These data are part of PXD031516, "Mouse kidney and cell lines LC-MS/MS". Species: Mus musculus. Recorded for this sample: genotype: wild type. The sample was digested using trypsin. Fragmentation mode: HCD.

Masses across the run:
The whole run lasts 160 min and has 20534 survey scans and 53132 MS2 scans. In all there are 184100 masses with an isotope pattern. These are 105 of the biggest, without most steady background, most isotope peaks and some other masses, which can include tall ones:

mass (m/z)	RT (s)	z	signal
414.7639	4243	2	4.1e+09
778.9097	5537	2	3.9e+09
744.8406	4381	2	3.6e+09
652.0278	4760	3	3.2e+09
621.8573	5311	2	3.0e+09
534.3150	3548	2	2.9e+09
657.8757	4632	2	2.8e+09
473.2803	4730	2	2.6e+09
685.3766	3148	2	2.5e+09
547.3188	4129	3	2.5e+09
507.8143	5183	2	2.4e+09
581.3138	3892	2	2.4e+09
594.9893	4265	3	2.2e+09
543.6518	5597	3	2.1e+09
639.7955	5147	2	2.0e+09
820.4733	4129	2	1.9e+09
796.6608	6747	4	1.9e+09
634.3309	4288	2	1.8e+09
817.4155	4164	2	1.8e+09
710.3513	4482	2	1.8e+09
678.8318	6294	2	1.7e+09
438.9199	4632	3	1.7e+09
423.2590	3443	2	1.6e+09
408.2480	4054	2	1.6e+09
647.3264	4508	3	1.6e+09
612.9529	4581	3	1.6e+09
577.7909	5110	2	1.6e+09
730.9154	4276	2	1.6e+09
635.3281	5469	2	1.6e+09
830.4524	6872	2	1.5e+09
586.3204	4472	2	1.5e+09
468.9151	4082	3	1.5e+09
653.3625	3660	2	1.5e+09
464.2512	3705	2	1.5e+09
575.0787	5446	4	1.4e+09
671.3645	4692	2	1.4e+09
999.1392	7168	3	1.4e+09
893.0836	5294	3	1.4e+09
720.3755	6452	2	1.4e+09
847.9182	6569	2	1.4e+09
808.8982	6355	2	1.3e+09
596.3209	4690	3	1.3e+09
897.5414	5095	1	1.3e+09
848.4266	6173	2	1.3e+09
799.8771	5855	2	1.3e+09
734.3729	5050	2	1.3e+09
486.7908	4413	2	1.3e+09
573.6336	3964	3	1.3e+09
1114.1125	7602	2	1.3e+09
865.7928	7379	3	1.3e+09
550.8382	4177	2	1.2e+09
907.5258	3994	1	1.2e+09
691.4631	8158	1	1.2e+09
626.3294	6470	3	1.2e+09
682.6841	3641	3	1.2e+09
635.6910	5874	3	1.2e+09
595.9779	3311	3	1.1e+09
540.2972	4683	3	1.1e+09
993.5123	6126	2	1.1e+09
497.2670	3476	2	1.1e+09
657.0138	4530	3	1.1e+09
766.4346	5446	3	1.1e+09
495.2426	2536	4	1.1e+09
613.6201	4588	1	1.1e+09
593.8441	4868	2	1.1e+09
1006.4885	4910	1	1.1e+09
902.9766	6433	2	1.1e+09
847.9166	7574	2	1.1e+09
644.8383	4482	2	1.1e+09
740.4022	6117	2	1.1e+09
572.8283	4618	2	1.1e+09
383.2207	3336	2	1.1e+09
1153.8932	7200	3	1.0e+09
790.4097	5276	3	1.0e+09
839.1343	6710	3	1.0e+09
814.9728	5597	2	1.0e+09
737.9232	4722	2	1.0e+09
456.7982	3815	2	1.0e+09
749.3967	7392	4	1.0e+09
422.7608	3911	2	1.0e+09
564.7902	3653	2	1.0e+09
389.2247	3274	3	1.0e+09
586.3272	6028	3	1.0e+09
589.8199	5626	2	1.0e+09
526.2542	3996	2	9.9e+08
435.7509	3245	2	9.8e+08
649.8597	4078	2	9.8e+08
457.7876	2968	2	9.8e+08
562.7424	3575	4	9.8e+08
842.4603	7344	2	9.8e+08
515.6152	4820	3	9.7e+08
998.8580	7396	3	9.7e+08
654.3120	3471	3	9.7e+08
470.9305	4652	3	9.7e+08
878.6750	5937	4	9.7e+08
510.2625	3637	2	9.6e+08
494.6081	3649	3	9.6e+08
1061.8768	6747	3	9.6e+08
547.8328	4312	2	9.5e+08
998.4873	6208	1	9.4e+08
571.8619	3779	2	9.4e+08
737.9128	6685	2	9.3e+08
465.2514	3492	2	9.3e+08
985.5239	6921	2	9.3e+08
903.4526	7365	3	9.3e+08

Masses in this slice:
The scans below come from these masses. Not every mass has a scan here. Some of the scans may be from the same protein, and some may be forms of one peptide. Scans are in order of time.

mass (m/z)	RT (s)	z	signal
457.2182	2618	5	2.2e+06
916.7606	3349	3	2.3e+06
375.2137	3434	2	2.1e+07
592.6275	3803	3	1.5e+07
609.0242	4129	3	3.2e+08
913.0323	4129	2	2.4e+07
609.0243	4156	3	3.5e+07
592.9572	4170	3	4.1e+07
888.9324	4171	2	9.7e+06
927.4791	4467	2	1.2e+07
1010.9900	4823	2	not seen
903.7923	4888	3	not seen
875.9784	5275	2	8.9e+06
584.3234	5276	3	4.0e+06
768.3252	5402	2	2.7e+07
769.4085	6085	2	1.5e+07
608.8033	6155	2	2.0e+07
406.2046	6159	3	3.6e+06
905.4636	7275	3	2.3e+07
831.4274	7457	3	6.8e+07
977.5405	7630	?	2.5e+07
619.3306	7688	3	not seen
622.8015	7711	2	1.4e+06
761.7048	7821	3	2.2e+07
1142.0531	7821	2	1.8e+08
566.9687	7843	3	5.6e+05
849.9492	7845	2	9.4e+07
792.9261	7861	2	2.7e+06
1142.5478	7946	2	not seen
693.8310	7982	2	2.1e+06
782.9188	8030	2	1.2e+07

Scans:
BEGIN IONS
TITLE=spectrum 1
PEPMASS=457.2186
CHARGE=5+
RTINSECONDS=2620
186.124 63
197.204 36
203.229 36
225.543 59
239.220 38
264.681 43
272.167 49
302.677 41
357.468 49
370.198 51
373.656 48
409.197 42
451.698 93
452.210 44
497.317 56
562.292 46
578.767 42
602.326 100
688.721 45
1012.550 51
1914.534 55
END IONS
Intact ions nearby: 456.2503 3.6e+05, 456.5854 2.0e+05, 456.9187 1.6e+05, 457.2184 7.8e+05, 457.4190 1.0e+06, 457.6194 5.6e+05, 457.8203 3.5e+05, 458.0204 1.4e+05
Ion assignments:
- 602.33: y5
- 370.20: y6++ +H
- 562.29: y10++
- 373.66: b5++
- 451.70: b7++ +VG
- 452.21: a3
What it could be:
#1 RYC[+57.0215]HEVGPC[+57.0215]AEALHAQVER (90%)
From: Myb-binding protein 1A (Mybbp1a, Q7TPV4)

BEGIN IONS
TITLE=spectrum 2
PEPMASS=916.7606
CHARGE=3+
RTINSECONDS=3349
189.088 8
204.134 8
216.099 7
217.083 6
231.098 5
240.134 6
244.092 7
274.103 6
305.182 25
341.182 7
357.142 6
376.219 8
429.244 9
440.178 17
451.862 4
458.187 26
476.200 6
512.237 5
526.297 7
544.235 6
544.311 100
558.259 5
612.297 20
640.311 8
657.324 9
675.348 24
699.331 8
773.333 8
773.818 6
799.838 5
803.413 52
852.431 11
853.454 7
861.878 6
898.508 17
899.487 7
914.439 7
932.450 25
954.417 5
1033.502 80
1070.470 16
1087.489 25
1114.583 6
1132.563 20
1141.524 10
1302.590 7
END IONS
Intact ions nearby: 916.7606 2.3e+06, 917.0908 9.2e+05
Ion assignments:
- 204.13: y2 +GK
- 305.18: y3 +T
- 376.22: y4 +A
- 544.31: y6 +PA
- 675.35: y7 +M
- 803.41: y9 +GA
- 932.45: y10 +E
- 1033.50: y11 +T
- 1132.56: y12 +V
- 217.08: b2 +SE
- 274.10: b3 +G
- 476.20: b5 +TT
- 1087.49: b11
- 1302.59: b13 +SQ
- 773.33: b15++ +QD
- 429.24: y5-H2O
- 526.30: y6-H2O
- 914.44: y10-H2O
- 357.14: b4-H2O
- 458.19: b5-H2O
- 1070.47: b11-NH3
- 799.84: b16-H2O++
- 189.09: a2
- 216.10: int(SQ)
- 231.10: int(TE)
- 240.13: int(PAA)
- 244.09: int(QD)
- 341.18: int(PAAT)
- 612.30: int(PEKN[+0.9840]AA)
What it could be:
#1 SEGTTPEKN[+0.9840]AASQQDAVTEGAMPAATGK (85%)
From: Myb-binding protein 1A (Mybbp1a, Q7TPV4)

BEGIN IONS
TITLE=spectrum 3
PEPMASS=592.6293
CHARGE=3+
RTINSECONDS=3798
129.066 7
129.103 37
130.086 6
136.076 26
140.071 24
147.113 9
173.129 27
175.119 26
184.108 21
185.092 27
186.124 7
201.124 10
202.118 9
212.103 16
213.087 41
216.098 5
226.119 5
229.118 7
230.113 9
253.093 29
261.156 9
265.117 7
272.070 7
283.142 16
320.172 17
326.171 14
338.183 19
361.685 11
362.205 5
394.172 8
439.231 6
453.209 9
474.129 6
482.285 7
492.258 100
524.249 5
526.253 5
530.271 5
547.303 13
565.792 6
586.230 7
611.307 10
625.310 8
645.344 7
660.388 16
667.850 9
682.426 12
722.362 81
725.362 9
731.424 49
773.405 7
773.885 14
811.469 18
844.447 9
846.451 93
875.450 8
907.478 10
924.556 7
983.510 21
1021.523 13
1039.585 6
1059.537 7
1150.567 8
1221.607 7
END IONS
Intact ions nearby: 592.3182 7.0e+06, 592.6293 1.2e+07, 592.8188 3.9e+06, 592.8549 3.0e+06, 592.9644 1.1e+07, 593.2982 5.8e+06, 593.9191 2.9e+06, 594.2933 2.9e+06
Ion assignments:
- 175.12: y1 +R
- 338.18: y2 +Y
- 439.23: y3 +T
- 625.31: y4 +W
- 722.36: y5 +P
- 361.69: y5++
- 907.48: y7 +GK
- 1021.52: y8 +N
- 1150.57: y9 +E
- 1221.61: y10 +A
- 611.31: y10++
- 667.85: y11++ +L
- 725.36: y12++ +D
- 773.89: y13++ +P
- 230.11: b2 +QT
- 320.17: y2-H2O
- 212.10: b2-H2O
- 213.09: b2-NH3
- 202.12: a2
- 326.17: int(PDL)
- 526.25: int(PDLAE)
- 136.08: Y immonium
What it could be:
#1 QTPDLAENGKPWTYR (99%)
From: Myb-binding protein 1A (Mybbp1a, Q7TPV4)

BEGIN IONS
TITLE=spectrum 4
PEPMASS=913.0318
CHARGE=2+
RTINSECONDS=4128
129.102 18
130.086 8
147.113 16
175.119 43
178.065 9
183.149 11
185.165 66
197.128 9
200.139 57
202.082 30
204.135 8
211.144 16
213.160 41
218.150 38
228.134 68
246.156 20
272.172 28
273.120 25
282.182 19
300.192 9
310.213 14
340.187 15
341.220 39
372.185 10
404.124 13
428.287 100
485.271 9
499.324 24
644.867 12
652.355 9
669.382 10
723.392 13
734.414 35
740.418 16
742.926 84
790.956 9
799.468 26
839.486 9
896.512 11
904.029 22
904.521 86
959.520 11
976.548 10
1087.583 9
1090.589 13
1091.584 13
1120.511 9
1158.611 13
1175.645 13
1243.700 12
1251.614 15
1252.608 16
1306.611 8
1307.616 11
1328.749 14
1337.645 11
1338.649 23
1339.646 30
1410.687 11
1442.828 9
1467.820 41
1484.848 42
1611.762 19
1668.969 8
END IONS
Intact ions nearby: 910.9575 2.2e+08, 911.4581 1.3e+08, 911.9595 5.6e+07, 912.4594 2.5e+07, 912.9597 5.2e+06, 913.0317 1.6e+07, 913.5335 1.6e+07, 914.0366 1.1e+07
Ion assignments:
- 175.12: y1 +R
- 272.17: y2 +P
- 669.38: y6
- 740.42: y7 +A
- 839.49: y8 +V
- 976.55: y9 +H
- 1175.65: y11 +AQ
- 644.87: y12++ +L
- 1484.85: y14 +PV
- 742.93: y14++
- 799.47: y15++ +L
- 228.13: b2 +NL
- 341.22: b3 +L
- 652.36: y6-NH3
- 723.39: y7-NH3
- 959.52: y9-NH3
- 1087.58: y10-NH3
- 1158.61: y11-NH3
- 1467.82: y14-NH3
- 734.41: y14-NH3++
- 790.96: y15-NH3++
- 200.14: a2
- 904.03: prec-H2O++
- 904.52: prec-NH3++
- 183.15: int(LP-CO)
- 185.17: int(VL-CO)
- 197.13: int(PV)
- 211.14: int(LP)
- 213.16: int(VL)
- 310.21: int(LPV)
What it could be:
#1 NLLPVLAQHVAGPSRPR (99%)
From: Myb-binding protein 1A (Mybbp1a, Q7TPV4)

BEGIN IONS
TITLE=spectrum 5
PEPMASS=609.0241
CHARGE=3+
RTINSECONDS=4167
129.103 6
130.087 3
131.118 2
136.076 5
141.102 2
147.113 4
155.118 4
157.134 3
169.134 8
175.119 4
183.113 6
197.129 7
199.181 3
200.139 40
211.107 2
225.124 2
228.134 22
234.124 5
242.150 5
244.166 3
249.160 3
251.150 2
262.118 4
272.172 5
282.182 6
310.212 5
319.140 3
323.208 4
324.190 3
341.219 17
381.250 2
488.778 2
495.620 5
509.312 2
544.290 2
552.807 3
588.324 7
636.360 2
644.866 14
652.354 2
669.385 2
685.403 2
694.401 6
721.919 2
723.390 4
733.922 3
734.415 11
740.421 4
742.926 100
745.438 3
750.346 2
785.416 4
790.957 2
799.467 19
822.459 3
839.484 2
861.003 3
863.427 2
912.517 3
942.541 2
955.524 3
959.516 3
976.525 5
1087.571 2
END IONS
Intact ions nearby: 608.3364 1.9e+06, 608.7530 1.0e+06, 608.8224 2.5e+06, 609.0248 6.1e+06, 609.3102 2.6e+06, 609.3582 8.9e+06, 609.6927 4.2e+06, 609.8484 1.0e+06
The same neutral mass as scan 4, at another charge. The peaks in common include scan 4's y1, y2, y6, y7, y8, y12++, y14++ and y15++.
Ion assignments:
- 175.12: y1 +R
- 272.17: y2 +P
- 669.39: y6
- 740.42: y7 +A
- 839.48: y8 +V
- 488.78: y9++ +H
- 552.81: y10++ +Q
- 588.32: y11++ +A
- 644.87: y12++ +L
- 694.40: y13++ +V
- 742.93: y14++ +P
- 495.62: y14+++
- 799.47: y15++ +L
- 228.13: b2 +NL
- 341.22: b3 +L
- 652.35: y6-NH3
- 723.39: y7-NH3
- 822.46: y8-NH3
- 959.52: y9-NH3
- 1087.57: y10-NH3
- 544.29: y10-NH3++
- 733.92: y14-H2O++
- 734.42: y14-NH3++
- 790.96: y15-NH3++
- 211.11: b2-NH3
- 323.21: b3-H2O
- 324.19: b3-NH3
- 200.14: a2
- 169.13: int(PV-CO)
- 197.13: int(PV)
- 310.21: int(LPV)
- 381.25: int(PVLA)
- 509.31: int(PVLAQ)
What it could be:
#1 NLLPVLAQHVAGPSRPR (99%)
From: Myb-binding protein 1A (Mybbp1a, Q7TPV4)

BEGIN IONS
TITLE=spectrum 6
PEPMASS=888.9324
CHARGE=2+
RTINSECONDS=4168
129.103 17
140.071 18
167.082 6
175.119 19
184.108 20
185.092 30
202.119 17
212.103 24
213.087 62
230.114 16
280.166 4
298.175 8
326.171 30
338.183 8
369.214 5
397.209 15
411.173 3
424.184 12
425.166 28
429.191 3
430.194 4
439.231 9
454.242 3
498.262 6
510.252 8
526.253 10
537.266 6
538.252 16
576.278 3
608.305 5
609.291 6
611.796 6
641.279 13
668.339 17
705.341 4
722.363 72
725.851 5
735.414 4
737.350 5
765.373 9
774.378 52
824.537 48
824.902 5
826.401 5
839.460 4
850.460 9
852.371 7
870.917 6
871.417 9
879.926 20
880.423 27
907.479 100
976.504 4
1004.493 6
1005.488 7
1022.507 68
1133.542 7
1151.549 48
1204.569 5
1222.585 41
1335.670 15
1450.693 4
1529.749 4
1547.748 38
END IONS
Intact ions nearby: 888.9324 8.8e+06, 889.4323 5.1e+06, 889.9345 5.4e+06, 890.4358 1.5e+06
Compared with scan 3, this peptide measures about 0.98 Da heavier. The peaks in common include that scan's b2, y1, y2, y3, y5 and y7. Shifted by that mass, divided by the ion's charge: scan 3's y8 to 1022.51, y9 to 1151.55, y10 to 1222.59, y10++ to 611.80, y11++ to 668.34.
Ion assignments:
- 175.12: y1 +R
- 338.18: y2 +Y
- 439.23: y3 +T
- 722.36: y5 +PW
- 850.46: y6 +K
- 907.48: y7 +G
- 454.24: y7++
- 1022.51: y8 +N[+0.9840]
- 1151.55: y9 +E
- 576.28: y9++
- 1222.59: y10 +A
- 611.80: y10++
- 1335.67: y11 +L
- 668.34: y11++
- 1450.69: y12 +D
- 725.85: y12++
- 1547.75: y13 +P
- 774.38: y13++
- 824.90: y14++ +T
- 230.11: b2 +QT
- 705.34: y5-NH3
- 1004.49: y8-H2O
- 1005.49: y8-NH3
- 1133.54: y9-H2O
- 1204.57: y10-H2O
- 1529.75: y13-H2O
- 765.37: y13-H2O++
- 212.10: b2-H2O
- 213.09: b2-NH3
- 424.18: b4-H2O
- 425.17: b4-NH3
- 537.27: b5-H2O
- 538.25: b5-NH3
- 608.31: b6-H2O
- 609.29: b6-NH3
- 737.35: b7-H2O
- 852.37: b8-H2O
- 202.12: a2
- 879.93: prec-H2O++
- 880.42: prec-NH3++
- 326.17: int(PDL)
- 397.21: int(PDLA)
- 430.19: int(EN[+0.9840]GK)
- 526.25: int(PDLAE)
- 641.28: int(PDLAEN[+0.9840])
What it could be:
#1 QTPDLAEN[+0.9840]GKPWTYR (99%)
From: Myb-binding protein 1A (Mybbp1a, Q7TPV4)

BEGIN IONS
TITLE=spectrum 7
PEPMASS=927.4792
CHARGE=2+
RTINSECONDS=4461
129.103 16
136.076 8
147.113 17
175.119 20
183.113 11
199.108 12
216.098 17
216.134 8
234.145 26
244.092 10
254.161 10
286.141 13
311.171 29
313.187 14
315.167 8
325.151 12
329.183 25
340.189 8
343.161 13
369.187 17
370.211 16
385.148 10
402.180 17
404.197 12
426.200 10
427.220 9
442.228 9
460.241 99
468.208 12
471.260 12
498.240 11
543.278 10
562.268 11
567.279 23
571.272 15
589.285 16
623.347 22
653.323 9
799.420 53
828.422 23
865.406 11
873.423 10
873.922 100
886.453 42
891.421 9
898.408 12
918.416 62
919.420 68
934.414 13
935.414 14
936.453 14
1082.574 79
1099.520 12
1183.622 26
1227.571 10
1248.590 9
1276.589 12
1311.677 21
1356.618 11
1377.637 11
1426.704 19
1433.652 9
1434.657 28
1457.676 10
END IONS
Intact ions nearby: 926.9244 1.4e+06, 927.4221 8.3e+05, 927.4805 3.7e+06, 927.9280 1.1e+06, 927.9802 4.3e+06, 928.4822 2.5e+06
Ion assignments:
- 147.11: y1 +K
- 234.15: y2 +S
- 460.24: y4 +PE
- 589.29: y5 +E
- 799.42: y7 +PI
- 886.45: y8 +S
- 1082.57: y10 +PV
- 1183.62: y11 +T
- 1311.68: y13 +GA
- 1426.70: y14 +N[+0.9840]
- 329.18: b3 +LSQ
- 543.28: b5 +VN[+0.9840]
- 129.10: y1-H2O
- 216.13: y2-H2O
- 442.23: y4-H2O
- 571.27: y5-H2O
- 183.11: b2-H2O
- 311.17: b3-H2O
- 653.32: b7-H2O
- 244.09: int(N[+0.9840]GA)
- 315.17: int(SQV)
- 340.19: int(PIE)
- 343.16: int(QVN[+0.9840])
- 427.22: int(SPIE)
What it could be:
#1 LSQVN[+0.9840]GATPVSPIEPESK (99%)
From: Myb-binding protein 1A (Mybbp1a, Q7TPV4)

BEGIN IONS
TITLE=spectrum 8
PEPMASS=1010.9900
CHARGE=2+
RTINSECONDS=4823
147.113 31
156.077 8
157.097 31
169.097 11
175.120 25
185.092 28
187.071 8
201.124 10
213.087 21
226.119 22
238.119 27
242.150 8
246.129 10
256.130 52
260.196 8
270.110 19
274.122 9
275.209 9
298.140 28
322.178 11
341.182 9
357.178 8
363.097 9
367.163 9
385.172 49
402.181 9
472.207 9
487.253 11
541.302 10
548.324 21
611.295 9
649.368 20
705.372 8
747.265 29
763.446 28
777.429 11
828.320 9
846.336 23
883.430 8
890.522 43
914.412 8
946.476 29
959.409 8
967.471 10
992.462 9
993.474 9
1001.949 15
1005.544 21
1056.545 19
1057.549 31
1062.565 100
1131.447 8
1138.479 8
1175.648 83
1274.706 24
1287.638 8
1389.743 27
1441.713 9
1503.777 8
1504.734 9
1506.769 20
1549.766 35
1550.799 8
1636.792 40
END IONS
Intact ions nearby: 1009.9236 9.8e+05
Ion assignments:
- 147.11: y1 +K
- 275.21: y2 +K
- 548.32: y4 +C[+57.0215]I
- 649.37: y5 +T
- 777.43: y6 +Q
- 890.52: y7 +I
- 1005.54: y8 +D
- 1062.57: y9 +G
- 1175.65: y10 +L
- 1274.71: y11 +V
- 1389.74: y12 +D
- 1549.77: y13 +C[+57.0215]
- 1636.79: y14 +S
- 883.43: y15++ +E
- 967.47: y17++ +PA
- 185.09: b2 +SP
- 256.13: b3 +A
- 385.17: b4 +E
- 472.21: b5 +S
- 747.27: b7 +C[+57.0215]D
- 846.34: b8 +V
- 959.41: b9 +L
- 1131.45: b11 +GD
- 238.12: b3-H2O
- 367.16: b4-H2O
- 828.32: b8-H2O
- 157.10: a2
- 357.18: a4
- 169.10: int(PA)
- 242.15: int(IQ)
- 246.13: int(C[+57.0215]I-CO)
- 274.12: int(C[+57.0215]I)
- 298.14: int(PAE)
- 363.10: int(SC[+57.0215]D)
What it could be:
#1 SPAESC[+57.0215]DVLGDIQTC[+57.0215]IKK (99%)
From: Myb-binding protein 1A (Mybbp1a, Q7TPV4)

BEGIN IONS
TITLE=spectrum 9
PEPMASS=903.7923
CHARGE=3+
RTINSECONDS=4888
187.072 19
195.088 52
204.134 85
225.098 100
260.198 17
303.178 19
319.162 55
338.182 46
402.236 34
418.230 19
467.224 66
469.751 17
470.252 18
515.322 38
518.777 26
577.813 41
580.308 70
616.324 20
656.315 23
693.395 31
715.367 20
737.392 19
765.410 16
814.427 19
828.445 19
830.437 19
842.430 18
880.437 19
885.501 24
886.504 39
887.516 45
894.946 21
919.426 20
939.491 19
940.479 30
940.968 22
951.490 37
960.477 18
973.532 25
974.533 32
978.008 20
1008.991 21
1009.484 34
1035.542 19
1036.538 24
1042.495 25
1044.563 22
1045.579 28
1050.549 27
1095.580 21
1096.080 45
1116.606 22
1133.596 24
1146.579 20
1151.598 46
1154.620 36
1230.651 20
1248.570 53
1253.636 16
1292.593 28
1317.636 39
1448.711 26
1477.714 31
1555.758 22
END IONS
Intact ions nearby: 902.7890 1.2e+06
Ion assignments:
- 204.13: y2 +GK
- 319.16: y3 +N[+0.9840]
- 418.23: y4 +V
- 1154.62: y11
- 577.81: y11++
- 940.48: y18++
- 1008.99: y19++ +H
- 225.10: b2 +SH
- 338.18: b3 +I
- 467.22: b4 +E
- 580.31: b5 +I
- 693.40: b6 +I
- 1050.55: b9 +HGY
- 1555.76: b14
- 1146.58: b21++
- 1253.64: b23++ +VN[+0.9840]
- 1009.48: y19++ iso1
What it could be:
#1 SHIEIIHGYATFADGPRPTVEVN[+0.9840]GK (90%)
From: Glutathione reductase, mitochondrial (Gsr, P47791)

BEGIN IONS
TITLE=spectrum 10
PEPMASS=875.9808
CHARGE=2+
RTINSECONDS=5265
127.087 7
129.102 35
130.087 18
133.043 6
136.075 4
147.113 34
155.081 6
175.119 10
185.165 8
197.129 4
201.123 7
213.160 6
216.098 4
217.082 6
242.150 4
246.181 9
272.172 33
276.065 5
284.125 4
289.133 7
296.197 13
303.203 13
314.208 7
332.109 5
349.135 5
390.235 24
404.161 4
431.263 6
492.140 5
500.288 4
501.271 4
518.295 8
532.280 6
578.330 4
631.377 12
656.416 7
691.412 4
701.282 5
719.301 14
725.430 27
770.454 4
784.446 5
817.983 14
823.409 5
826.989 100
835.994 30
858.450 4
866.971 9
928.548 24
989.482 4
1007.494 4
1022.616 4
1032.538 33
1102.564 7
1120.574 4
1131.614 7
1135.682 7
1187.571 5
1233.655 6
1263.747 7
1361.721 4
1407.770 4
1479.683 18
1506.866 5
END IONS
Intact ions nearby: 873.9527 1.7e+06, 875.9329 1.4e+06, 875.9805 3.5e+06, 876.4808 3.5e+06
Ion assignments:
- 147.11: y1 +K
- 246.18: y2 +V
- 303.20: y3 +G
- 390.24: y4 +S
- 518.30: y5 +Q
- 631.38: y6 +L
- 928.55: y9 +PSL
- 201.12: b2 +LS
- 314.21: b3 +L
- 656.42: b6 +VSR
- 823.41: b7 +S[+79.9663]
- 1007.49: b9 +PS
- 1120.57: b10 +L
- 1233.66: b11 +L
- 1361.72: b12 +Q
- 129.10: y1-H2O
- 130.09: y1-NH3
- 500.29: y5-H2O
- 501.27: y5-NH3
- 770.45: y15-H3PO4++
- 296.20: b3-H2O
- 725.43: b7-H3PO4
- 989.48: b9-H2O
- 1102.56: b10-H2O
- 1135.68: b11-H3PO4
- 1263.75: b12-H3PO4
- 1506.87: b15-H3PO4
- 826.99: prec-H3PO4++
- 866.97: prec-H2O++
- 185.17: int(LV-CO)
- 213.16: int(LV)
- 216.10: int(QS)
- 242.15: int(LQ)
What it could be:
#1 LSLVSRS[+79.9663]PSLLQSGVK (95%)
From: Myb-binding protein 1A (Mybbp1a, Q7TPV4)

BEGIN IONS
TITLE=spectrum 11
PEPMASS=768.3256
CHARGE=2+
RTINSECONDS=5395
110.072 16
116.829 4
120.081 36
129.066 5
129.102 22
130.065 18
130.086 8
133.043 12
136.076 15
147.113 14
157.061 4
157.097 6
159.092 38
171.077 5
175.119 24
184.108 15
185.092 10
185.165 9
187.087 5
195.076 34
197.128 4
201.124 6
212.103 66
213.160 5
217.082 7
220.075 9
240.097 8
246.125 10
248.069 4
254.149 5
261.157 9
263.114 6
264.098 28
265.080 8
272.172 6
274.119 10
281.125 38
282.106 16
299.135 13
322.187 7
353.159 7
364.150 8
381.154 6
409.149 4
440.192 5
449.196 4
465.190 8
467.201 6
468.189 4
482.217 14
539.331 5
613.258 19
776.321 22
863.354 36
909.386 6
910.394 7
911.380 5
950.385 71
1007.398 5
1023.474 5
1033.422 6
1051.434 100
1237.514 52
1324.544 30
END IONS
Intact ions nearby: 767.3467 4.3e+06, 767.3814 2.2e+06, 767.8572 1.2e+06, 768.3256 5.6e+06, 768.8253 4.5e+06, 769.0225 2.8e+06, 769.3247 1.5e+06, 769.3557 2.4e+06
Ion assignments:
- 175.12: y1 +R
- 322.19: y2 +F
- 482.22: y3 +C[+57.0215]
- 613.26: y4 +M
- 776.32: y5 +Y
- 863.35: y6 +S
- 950.39: y7 +S
- 1051.43: y8 +T
- 1237.51: y9 +W
- 1324.54: y10 +S
- 212.10: b2 +NP
- 299.14: b3 +S
- 465.19: y3-NH3
- 1033.42: y8-H2O
- 195.08: b2-NH3
- 281.13: b3-H2O
- 282.11: b3-NH3
- 467.20: b4-H2O
- 468.19: b4-NH3
- 184.11: a2
- 157.10: int(PS-CO)
- 185.09: int(PS)
- 246.13: int(SW-CO)
- 274.12: int(SW)
- 120.08: F immonium
- 133.04: C(cam) immonium
- 136.08: Y immonium
- 159.09: W immonium
What it could be:
#1 NPSWTSSYMC[+57.0215]FR (99%)
From: Myb-binding protein 1A (Mybbp1a, Q7TPV4)

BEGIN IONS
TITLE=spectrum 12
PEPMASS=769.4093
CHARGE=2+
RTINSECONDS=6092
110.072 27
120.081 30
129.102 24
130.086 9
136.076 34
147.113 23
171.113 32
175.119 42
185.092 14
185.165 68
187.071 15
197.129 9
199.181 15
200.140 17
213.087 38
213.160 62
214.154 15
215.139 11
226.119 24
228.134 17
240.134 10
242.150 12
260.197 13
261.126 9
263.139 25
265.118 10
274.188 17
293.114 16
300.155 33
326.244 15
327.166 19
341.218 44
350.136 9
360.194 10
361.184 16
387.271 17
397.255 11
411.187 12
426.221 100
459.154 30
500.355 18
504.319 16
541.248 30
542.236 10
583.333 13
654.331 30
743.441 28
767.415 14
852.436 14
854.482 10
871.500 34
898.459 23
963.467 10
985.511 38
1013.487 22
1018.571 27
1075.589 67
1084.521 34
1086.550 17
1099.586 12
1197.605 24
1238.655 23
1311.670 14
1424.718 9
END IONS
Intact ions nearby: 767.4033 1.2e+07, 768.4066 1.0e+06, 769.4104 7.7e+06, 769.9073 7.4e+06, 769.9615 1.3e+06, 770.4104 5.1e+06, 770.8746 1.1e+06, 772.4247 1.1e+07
Ion assignments:
- 175.12: y1 +R
- 426.22: y3 +HN
- 541.25: y4 +N[+0.9840]
- 654.33: y5 +L
- 767.42: y6 +L
- 898.46: y7 +M
- 1013.49: y8 +D
- 1084.52: y9 +A
- 1197.61: y10 +L
- 213.16: b2 +LV
- 341.22: b3 +Q
- 185.17: a2
- 300.16: int(LAD)
- 110.07: H immonium
What it could be:
#1 LVQLADMLLN[+0.9840]HNR (95%)
From: Myb-binding protein 1A (Mybbp1a, Q7TPV4)

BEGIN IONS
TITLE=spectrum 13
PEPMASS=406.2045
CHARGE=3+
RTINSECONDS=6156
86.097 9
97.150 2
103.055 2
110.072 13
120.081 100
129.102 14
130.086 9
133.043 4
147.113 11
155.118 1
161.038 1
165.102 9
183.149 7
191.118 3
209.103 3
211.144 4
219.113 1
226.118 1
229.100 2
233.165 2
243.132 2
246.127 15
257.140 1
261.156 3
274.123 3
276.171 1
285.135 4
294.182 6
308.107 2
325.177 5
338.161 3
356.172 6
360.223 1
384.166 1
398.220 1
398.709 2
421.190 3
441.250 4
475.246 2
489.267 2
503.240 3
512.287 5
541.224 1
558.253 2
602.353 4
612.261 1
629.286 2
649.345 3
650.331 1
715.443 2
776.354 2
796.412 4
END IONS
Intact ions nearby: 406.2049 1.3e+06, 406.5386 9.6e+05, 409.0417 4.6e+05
Ion assignments:
- 147.11: y1 +K
- 294.18: y2 +F
- 441.25: y3 +F
- 512.29: y4 +A
- 649.35: y5 +H
- 325.18: y5++
- 796.41: y6 +F
- 398.71: y6++
- 308.11: b2 +FC[+57.0215]
- 421.19: b3 +L
- 776.35: b6 +FHA
- 129.10: y1-H2O
- 130.09: y1-NH3
- 276.17: y2-H2O
- 191.12: int(AF-CO)
- 209.10: int(HA)
- 219.11: int(AF)
- 246.13: int(C[+57.0215]L-CO)
- 257.14: int(FH-CO)
- 274.12: int(C[+57.0215]L)
- 285.14: int(FH)
- 356.17: int(FHA)
- 398.22: int(LFH)
- 503.24: int(FHAF)
- 558.25: int(C[+57.0215]LFH)
- 86.10: L/I immonium
- 110.07: H immonium
- 120.08: F immonium
- 133.04: C(cam) immonium
What it could be:
#1 FC[+57.0215]LFHAFFK (99%)
From: Myb-binding protein 1A (Mybbp1a, Q7TPV4)

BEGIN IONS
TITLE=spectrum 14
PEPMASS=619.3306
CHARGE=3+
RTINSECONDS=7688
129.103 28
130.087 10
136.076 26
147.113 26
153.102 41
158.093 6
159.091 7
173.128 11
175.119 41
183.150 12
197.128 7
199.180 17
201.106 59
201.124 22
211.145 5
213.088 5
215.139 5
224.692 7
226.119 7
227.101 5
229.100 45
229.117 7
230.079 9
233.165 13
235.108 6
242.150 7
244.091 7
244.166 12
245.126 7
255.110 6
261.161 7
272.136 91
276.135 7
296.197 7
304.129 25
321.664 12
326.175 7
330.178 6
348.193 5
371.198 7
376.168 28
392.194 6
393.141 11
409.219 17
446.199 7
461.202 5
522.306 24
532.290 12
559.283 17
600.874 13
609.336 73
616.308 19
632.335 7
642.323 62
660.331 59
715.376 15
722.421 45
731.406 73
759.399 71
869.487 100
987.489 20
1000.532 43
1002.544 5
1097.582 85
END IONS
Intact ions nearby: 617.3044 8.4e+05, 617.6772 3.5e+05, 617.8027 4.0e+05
Ion assignments:
- 175.12: y1 +R
- 409.22: y3 +FS
- 522.31: y4 +L
- 609.34: y5 +S
- 722.42: y6 +L
- 869.49: y7 +F
- 1000.53: y8 +M
- 1097.58: y9 +P
- 272.14: b2 +RN[+0.9840]
- 446.20: b4 +SS
- 559.28: b5 +L
- 660.33: b6 +T
- 759.40: b7 +V
- 987.49: b9 +PM
- 158.09: y1-NH3
- 245.13: y2-NH3
- 392.19: y3-NH3
- 255.11: b2-NH3
- 642.32: b6-H2O
- 321.66: b6-H2O++
- 371.20: b7-H2O++
- 715.38: b13-H2O++
- 632.34: a6
- 731.41: a7
- 173.13: int(SL-CO)
- 197.13: int(VP)
- 201.11: int(PM-CO)
- 201.12: int(SL)
- 215.14: int(LT)
- 229.10: int(PM)
- 233.17: int(FL-CO)
- 235.11: int(FS)
- 261.16: int(FL)
- 348.19: int(FLS)
- 376.17: int(PMF)
What it could be:
#1 RN[+0.9840]SSLTVPMFLSLFSR (90%)
From: Myb-binding protein 1A (Mybbp1a, Q7TPV4)

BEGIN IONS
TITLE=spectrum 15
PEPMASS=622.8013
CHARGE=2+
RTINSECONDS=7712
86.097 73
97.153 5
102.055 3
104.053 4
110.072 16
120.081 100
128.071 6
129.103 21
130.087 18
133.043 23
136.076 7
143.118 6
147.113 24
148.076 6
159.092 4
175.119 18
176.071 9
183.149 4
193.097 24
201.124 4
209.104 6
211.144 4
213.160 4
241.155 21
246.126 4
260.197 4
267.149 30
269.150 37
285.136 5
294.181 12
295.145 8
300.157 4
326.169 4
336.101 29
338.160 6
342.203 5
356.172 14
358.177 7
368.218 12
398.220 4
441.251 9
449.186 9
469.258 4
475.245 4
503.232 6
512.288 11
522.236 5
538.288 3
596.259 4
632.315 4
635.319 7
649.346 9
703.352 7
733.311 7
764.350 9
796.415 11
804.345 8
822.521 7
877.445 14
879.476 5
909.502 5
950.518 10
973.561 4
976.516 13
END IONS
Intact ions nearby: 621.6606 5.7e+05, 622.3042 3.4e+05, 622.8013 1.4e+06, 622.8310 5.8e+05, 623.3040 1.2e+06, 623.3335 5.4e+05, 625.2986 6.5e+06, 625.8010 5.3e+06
Against scan 13, the neutral mass is about 28.00 Da heavier. Recurring here: scan 13's y1, y2, y3, y4, y5 and y6. Shifted by that mass: scan 13's b2 to 336.10, b3 to 449.19, b6 to 804.35.
Ion assignments:
- 147.11: y1 +K
- 294.18: y2 +F
- 441.25: y3 +F
- 512.29: y4 +A
- 649.35: y5 +H
- 796.42: y6 +F
- 909.50: y7 +L
- 176.07: b1 +[+27.9949]-F
- 336.10: b2 +C[+57.0215]
- 449.19: b3 +L
- 596.26: b4 +F
- 733.31: b5 +H
- 804.35: b6 +A
- 129.10: y1-H2O
- 130.09: y1-NH3
- 632.32: y5-NH3
- 148.08: a1
- 209.10: int(HA)
- 267.15: int(FF-CO)
- 285.14: int(FH)
- 295.15: int(FF)
- 356.17: int(FHA)
- 398.22: int(LFH)
- 469.26: int(LFHA)
- 86.10: L/I immonium
- 110.07: H immonium
- 120.08: F immonium
- 133.04: C(cam) immonium
What it could be:
#1 [+27.9949]-FC[+57.0215]LFHAFFK (90%)
From: Myb-binding protein 1A (Mybbp1a, Q7TPV4)

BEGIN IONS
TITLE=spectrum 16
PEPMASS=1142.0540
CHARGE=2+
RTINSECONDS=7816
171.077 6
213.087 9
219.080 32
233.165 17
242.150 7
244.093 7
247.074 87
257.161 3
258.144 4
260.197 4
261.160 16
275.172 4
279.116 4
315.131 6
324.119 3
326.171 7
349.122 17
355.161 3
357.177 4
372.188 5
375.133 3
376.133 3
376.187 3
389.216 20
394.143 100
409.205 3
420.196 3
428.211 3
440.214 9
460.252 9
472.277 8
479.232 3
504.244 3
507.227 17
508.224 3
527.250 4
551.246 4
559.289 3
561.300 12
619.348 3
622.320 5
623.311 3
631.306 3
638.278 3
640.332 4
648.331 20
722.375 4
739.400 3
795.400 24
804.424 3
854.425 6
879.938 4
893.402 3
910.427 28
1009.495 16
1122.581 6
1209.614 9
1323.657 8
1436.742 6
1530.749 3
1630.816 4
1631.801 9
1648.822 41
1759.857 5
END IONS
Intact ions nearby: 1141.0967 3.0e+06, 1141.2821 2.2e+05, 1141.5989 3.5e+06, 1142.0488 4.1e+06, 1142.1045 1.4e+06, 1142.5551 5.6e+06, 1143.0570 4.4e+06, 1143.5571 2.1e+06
Ion assignments:
- 275.17: y2 +QK
- 389.22: y3 +N
- 460.25: y4 +A
- 561.30: y5 +T
- 648.33: y6 +S
- 795.40: y7 +F
- 910.43: y8 +D
- 1009.50: y9 +V
- 1122.58: y10 +L
- 1209.61: y11 +S
- 1323.66: y12 +N
- 1436.74: y13 +L
- 1648.82: y15 +PD
- 247.07: b2 +DM
- 394.14: b3 +F
- 507.23: b4 +L
- 257.16: y2-H2O
- 258.14: y2-NH3
- 372.19: y3-NH3
- 631.31: y6-NH3
- 893.40: y8-NH3
- 1630.82: y15-H2O
- 1631.80: y15-NH3
- 1759.86: y16-NH3
- 879.94: y16-H2O++
- 376.13: b3-H2O
- 219.08: a2
- 479.23: a4
- 213.09: int(PD)
- 233.17: int(FL-CO)
- 242.15: int(LQ)
- 261.16: int(FL)
- 279.12: int(MF)
- 326.17: int(PDL)
- 440.21: int(PDLN)
- 527.25: int(PDLNS)
- 640.33: int(PDLNSL)
What it could be:
#1 DMFLQPDLNSLVDFSTANQK (99%)
From: Myb-binding protein 1A (Mybbp1a, Q7TPV4)

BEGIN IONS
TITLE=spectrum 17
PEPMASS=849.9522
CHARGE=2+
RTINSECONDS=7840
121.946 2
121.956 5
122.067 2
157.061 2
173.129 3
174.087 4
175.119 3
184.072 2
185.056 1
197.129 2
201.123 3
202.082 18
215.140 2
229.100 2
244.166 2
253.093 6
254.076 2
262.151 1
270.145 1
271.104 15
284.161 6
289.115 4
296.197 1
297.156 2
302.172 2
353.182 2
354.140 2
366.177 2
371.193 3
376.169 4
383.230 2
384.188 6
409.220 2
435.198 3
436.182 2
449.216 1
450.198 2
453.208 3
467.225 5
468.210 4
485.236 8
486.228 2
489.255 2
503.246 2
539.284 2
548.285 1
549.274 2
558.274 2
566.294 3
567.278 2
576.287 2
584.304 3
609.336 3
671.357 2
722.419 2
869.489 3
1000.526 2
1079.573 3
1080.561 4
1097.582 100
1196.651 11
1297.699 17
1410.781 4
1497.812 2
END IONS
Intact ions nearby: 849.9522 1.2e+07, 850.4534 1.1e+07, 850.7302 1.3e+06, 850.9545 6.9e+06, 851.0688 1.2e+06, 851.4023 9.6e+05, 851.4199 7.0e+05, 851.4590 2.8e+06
Compared with scan 14, the neutral mass is about 157.08 Da lighter. Shared peaks include that scan's y1, y3, y5, y6, y7, y8 and y9. Shifted by that mass: that scan's b4 to 289.12 (b3 here), b6 to 503.25 (b5 here).
Ion assignments:
- 175.12: y1 +R
- 262.15: y2 +S
- 409.22: y3 +F
- 609.34: y5 +SL
- 722.42: y6 +L
- 869.49: y7 +F
- 1000.53: y8 +M
- 1097.58: y9 +P
- 1196.65: y10 +V
- 1297.70: y11 +T
- 1410.78: y12 +L
- 1497.81: y13 +S
- 202.08: b2 +NS
- 289.12: b3 +S
- 503.25: b5 +LT
- 1079.57: y9-H2O
- 1080.56: y9-NH3
- 184.07: b2-H2O
- 185.06: b2-NH3
- 271.10: b3-H2O
- 384.19: b4-H2O
- 485.24: b5-H2O
- 584.30: b6-H2O
- 174.09: a2
- 173.13: int(SL-CO)
- 197.13: int(VP)
- 201.12: int(SL)
- 215.14: int(LT)
- 229.10: int(PM)
- 284.16: int(SLT-H2O)
- 302.17: int(SLT)
- 376.17: int(PMF)
- 489.26: int(PMFL)
- 576.29: int(PMFLS)
What it could be:
#1 NSSLTVPMFLSLFSR (99%)
From: Myb-binding protein 1A (Mybbp1a, Q7TPV4)

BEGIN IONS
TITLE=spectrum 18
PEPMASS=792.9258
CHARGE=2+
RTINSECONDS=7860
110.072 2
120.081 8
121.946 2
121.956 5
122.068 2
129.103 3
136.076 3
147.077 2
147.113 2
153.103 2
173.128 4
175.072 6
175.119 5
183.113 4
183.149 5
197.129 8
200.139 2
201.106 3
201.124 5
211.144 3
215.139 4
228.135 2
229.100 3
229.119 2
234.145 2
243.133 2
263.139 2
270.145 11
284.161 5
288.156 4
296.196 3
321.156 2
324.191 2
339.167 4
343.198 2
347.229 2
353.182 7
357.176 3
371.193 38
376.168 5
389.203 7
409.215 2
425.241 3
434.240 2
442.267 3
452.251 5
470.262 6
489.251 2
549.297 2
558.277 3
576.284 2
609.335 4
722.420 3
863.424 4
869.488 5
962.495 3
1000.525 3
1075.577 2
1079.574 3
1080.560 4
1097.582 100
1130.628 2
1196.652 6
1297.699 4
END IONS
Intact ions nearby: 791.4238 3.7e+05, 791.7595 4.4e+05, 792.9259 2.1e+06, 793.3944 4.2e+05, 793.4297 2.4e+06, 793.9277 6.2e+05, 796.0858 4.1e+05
Compared with scan 17, this peptide measures about 114.05 Da lighter. The peaks in common include scan 17's y1, y5, y6, y7, y8, y9, y10 and y11. Shifted by that mass: scan 17's b5 to 389.20 (b4 here).
Ion assignments:
- 175.12: y1 +R
- 609.34: y5
- 722.42: y6 +L
- 869.49: y7 +F
- 1000.53: y8 +M
- 1097.58: y9 +P
- 549.30: y9++
- 1196.65: y10 +V
- 1297.70: y11 +T
- 175.07: b2 +SS
- 288.16: b3 +L
- 389.20: b4 +T
- 1079.57: y9-H2O
- 1080.56: y9-NH3
- 270.15: b3-H2O
- 371.19: b4-H2O
- 470.26: b5-H2O
- 147.08: a2
- 173.13: int(SL-CO)
- 183.11: int(SL-H2O)
- 197.13: int(VP)
- 201.11: int(PM-CO)
- 201.12: int(SL)
- 215.14: int(LT)
- 229.10: int(PM)
- 376.17: int(PMF)
- 489.25: int(PMFL)
- 576.28: int(PMFLS)
- 120.08: F immonium
What it could be:
#1 SSLTVPMFLSLFSR (99%)
From: Myb-binding protein 1A (Mybbp1a, Q7TPV4)

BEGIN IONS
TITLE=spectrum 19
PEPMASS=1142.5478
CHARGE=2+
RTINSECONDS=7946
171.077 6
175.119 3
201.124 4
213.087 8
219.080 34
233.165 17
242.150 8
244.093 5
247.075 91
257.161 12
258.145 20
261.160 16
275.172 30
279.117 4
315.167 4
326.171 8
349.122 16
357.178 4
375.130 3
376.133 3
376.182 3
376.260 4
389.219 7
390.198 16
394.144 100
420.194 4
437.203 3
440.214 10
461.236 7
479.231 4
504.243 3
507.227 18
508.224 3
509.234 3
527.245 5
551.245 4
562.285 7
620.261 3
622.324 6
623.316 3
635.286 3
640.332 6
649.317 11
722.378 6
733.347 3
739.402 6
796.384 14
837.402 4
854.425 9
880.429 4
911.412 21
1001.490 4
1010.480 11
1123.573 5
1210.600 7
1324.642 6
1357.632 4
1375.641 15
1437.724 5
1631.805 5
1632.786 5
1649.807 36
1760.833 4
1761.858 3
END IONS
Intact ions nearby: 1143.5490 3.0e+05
Relative to scan 16, this peptide measures about 0.99 Da heavier. Shared peaks include that scan's b2, b3, b4 and y2. Shifted by that mass: that scan's y3 to 390.20, y4 to 461.24, y5 to 562.29, y6 to 649.32, y7 to 796.38.
Ion assignments:
- 275.17: y2 +QK
- 390.20: y3 +N[+0.9840]
- 461.24: y4 +A
- 562.29: y5 +T
- 649.32: y6 +S
- 796.38: y7 +F
- 911.41: y8 +D
- 1010.48: y9 +V
- 1123.57: y10 +L
- 1210.60: y11 +S
- 1324.64: y12 +N
- 1437.72: y13 +L
- 1649.81: y15 +PD
- 247.08: b2 +DM
- 394.14: b3 +F
- 507.23: b4 +L
- 635.29: b5 +Q
- 257.16: y2-H2O
- 258.15: y2-NH3
- 1631.81: y15-H2O
- 1632.79: y15-NH3
- 1760.83: y16-NH3
- 880.43: y16-H2O++
- 376.13: b3-H2O
- 219.08: a2
- 479.23: a4
- 201.12: int(SL)
- 213.09: int(PD)
- 233.17: int(FL-CO)
- 242.15: int(LQ)
- 244.09: int(N[+0.9840]Q)
- 261.16: int(FL)
- 279.12: int(MF)
- 315.17: int(LNS)
- 326.17: int(PDL)
- 389.22: int(FLQ)
- 440.21: int(PDLN)
- 527.25: int(PDLNS)
- 640.33: int(PDLNSL)
What it could be:
#1 DMFLQPDLNSLVDFSTAN[+0.9840]QK (99%)
From: Myb-binding protein 1A (Mybbp1a, Q7TPV4)

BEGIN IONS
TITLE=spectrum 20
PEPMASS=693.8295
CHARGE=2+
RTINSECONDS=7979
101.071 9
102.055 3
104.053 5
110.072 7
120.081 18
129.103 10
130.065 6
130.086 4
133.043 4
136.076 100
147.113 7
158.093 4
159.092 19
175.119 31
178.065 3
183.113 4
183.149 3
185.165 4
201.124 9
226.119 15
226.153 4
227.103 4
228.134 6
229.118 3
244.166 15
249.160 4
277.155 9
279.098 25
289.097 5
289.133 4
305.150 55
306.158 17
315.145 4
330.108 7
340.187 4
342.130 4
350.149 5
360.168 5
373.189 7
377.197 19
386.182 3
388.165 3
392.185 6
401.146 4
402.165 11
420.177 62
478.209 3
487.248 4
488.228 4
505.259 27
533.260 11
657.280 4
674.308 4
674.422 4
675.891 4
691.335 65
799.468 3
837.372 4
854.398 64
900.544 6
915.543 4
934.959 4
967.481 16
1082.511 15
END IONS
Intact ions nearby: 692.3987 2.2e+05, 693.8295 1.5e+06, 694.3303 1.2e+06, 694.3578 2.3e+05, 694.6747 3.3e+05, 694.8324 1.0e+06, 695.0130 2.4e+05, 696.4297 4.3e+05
Ion assignments:
- 175.12: y1 +R
- 306.16: y2 +M
- 377.20: y3 +A
- 505.26: y4 +Q
- 691.34: y5 +W
- 854.40: y6 +Y
- 967.48: y7 +L
- 1082.51: y8 +D
- 305.15: b2 +[+27.9949]-LY
- 420.18: b3 +D
- 533.26: b4 +L
- 158.09: y1-NH3
- 289.13: y2-NH3
- 360.17: y3-NH3
- 487.25: y4-H2O
- 488.23: y4-NH3
- 674.31: y5-NH3
- 837.37: y6-NH3
- 402.17: b3-H2O
- 277.16: a2
- 392.19: a3
- 201.12: int(DL-CO)
- 229.12: int(DL)
- 279.10: int(YD)
- 315.15: int(WQ)
- 350.15: int(YW)
- 386.18: int(WQA)
- 478.21: int(YWQ)
- 101.07: Q immonium
- 104.05: M immonium
- 136.08: Y immonium
- 159.09: W immonium
What it could be:
#1 [+27.9949]-LYDLYWQAMR (85%)
From: Myb-binding protein 1A (Mybbp1a, Q7TPV4)

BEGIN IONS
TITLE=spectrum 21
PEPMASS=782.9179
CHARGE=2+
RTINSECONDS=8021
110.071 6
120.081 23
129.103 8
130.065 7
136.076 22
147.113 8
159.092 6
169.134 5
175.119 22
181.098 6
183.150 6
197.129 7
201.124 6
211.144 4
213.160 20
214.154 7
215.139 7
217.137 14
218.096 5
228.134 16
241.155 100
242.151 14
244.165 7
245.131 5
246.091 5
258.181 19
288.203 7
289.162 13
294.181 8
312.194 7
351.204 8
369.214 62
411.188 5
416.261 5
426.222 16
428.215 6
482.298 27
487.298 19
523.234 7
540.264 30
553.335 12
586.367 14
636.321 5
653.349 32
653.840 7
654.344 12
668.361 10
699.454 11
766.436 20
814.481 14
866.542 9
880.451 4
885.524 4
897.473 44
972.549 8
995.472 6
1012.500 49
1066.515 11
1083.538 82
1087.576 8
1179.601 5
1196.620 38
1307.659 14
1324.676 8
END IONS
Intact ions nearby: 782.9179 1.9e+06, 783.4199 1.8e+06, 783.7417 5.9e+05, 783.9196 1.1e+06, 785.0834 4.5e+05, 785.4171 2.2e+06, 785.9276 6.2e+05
Ion assignments:
- 175.12: y1 +R
- 289.16: y2 +N
- 426.22: y3 +H
- 540.26: y4 +N
- 653.35: y5 +L
- 766.44: y6 +L
- 897.47: y7 +M
- 1012.50: y8 +D
- 1083.54: y9 +A
- 1196.62: y10 +L
- 1324.68: y11 +Q
- 241.16: b2 +[+27.9949]-LV
- 369.21: b3 +Q
- 482.30: b4 +L
- 553.34: b5 +A
- 668.36: b6 +D
- 523.23: y4-NH3
- 636.32: y5-NH3
- 880.45: y7-NH3
- 995.47: y8-NH3
- 1066.52: y9-NH3
- 1179.60: y10-NH3
- 1307.66: y11-NH3
- 653.84: y11-H2O++
- 351.20: b3-H2O
- 213.16: a2
- 214.15: int(QL-CO)
- 217.14: int(ML-CO)
- 228.13: int(VQ)
- 242.15: int(QL)
- 245.13: int(ML)
- 428.22: int(QLAD)
- 110.07: H immonium
What it could be:
#1 [+27.9949]-LVQLADMLLNHNR (90%)
From: Myb-binding protein 1A (Mybbp1a, Q7TPV4)

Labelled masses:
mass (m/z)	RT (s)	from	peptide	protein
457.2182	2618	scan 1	RYC[+57.0215]HEVGPC[+57.0215]AEALHAQVER	Mybbp1a
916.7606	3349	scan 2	SEGTTPEKN[+0.9840]AASQQDAVTEGAMPAATGK	Mybbp1a
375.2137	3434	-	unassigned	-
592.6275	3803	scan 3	QTPDLAENGKPWTYR	Mybbp1a
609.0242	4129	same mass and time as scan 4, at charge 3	NLLPVLAQHVAGPSRPR	Mybbp1a
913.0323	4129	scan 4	NLLPVLAQHVAGPSRPR	Mybbp1a
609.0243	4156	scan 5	NLLPVLAQHVAGPSRPR	Mybbp1a
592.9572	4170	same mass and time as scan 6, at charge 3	QTPDLAEN[+0.9840]GKPWTYR	Mybbp1a
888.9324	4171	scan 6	QTPDLAEN[+0.9840]GKPWTYR	Mybbp1a
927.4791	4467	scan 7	LSQVN[+0.9840]GATPVSPIEPESK	Mybbp1a
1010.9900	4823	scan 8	SPAESC[+57.0215]DVLGDIQTC[+57.0215]IKK	Mybbp1a
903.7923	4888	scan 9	SHIEIIHGYATFADGPRPTVEVN[+0.9840]GK	Gsr
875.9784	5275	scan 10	LSLVSRS[+79.9663]PSLLQSGVK	Mybbp1a
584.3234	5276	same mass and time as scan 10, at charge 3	LSLVSRS[+79.9663]PSLLQSGVK	Mybbp1a
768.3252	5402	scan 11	NPSWTSSYMC[+57.0215]FR	Mybbp1a
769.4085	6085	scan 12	LVQLADMLLN[+0.9840]HNR	Mybbp1a
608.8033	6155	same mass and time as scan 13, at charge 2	FC[+57.0215]LFHAFFK	Mybbp1a
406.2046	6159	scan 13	FC[+57.0215]LFHAFFK	Mybbp1a
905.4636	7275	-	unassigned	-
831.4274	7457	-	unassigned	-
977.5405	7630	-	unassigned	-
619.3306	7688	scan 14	RN[+0.9840]SSLTVPMFLSLFSR	Mybbp1a
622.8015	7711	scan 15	[+27.9949]-FC[+57.0215]LFHAFFK	Mybbp1a
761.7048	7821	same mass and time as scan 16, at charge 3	DMFLQPDLNSLVDFSTANQK	Mybbp1a
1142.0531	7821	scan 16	DMFLQPDLNSLVDFSTANQK	Mybbp1a
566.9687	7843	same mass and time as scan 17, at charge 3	NSSLTVPMFLSLFSR	Mybbp1a
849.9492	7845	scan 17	NSSLTVPMFLSLFSR	Mybbp1a
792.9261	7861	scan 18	SSLTVPMFLSLFSR	Mybbp1a
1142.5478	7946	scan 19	DMFLQPDLNSLVDFSTAN[+0.9840]QK	Mybbp1a
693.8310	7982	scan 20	[+27.9949]-LYDLYWQAMR	Mybbp1a
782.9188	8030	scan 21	[+27.9949]-LVQLADMLLNHNR	Mybbp1a

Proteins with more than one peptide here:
- Scans 1, 2, 3, 4, 5, 6, 7, 8, 10, 11, 12, 13, 14, 15, 16, 17, 18, 19, 20 and 21: 15 peptides of Myb-binding protein 1A (Mybbp1a, Q7TPV4). These scans cover residues 294-305, 410-429, 476-484, 528-555, 607-624, 888-906, 984-999, 1006-1022, 1132-1141, 1187-1214, 1270-1287 and 1317-1332 of its 1344 residues.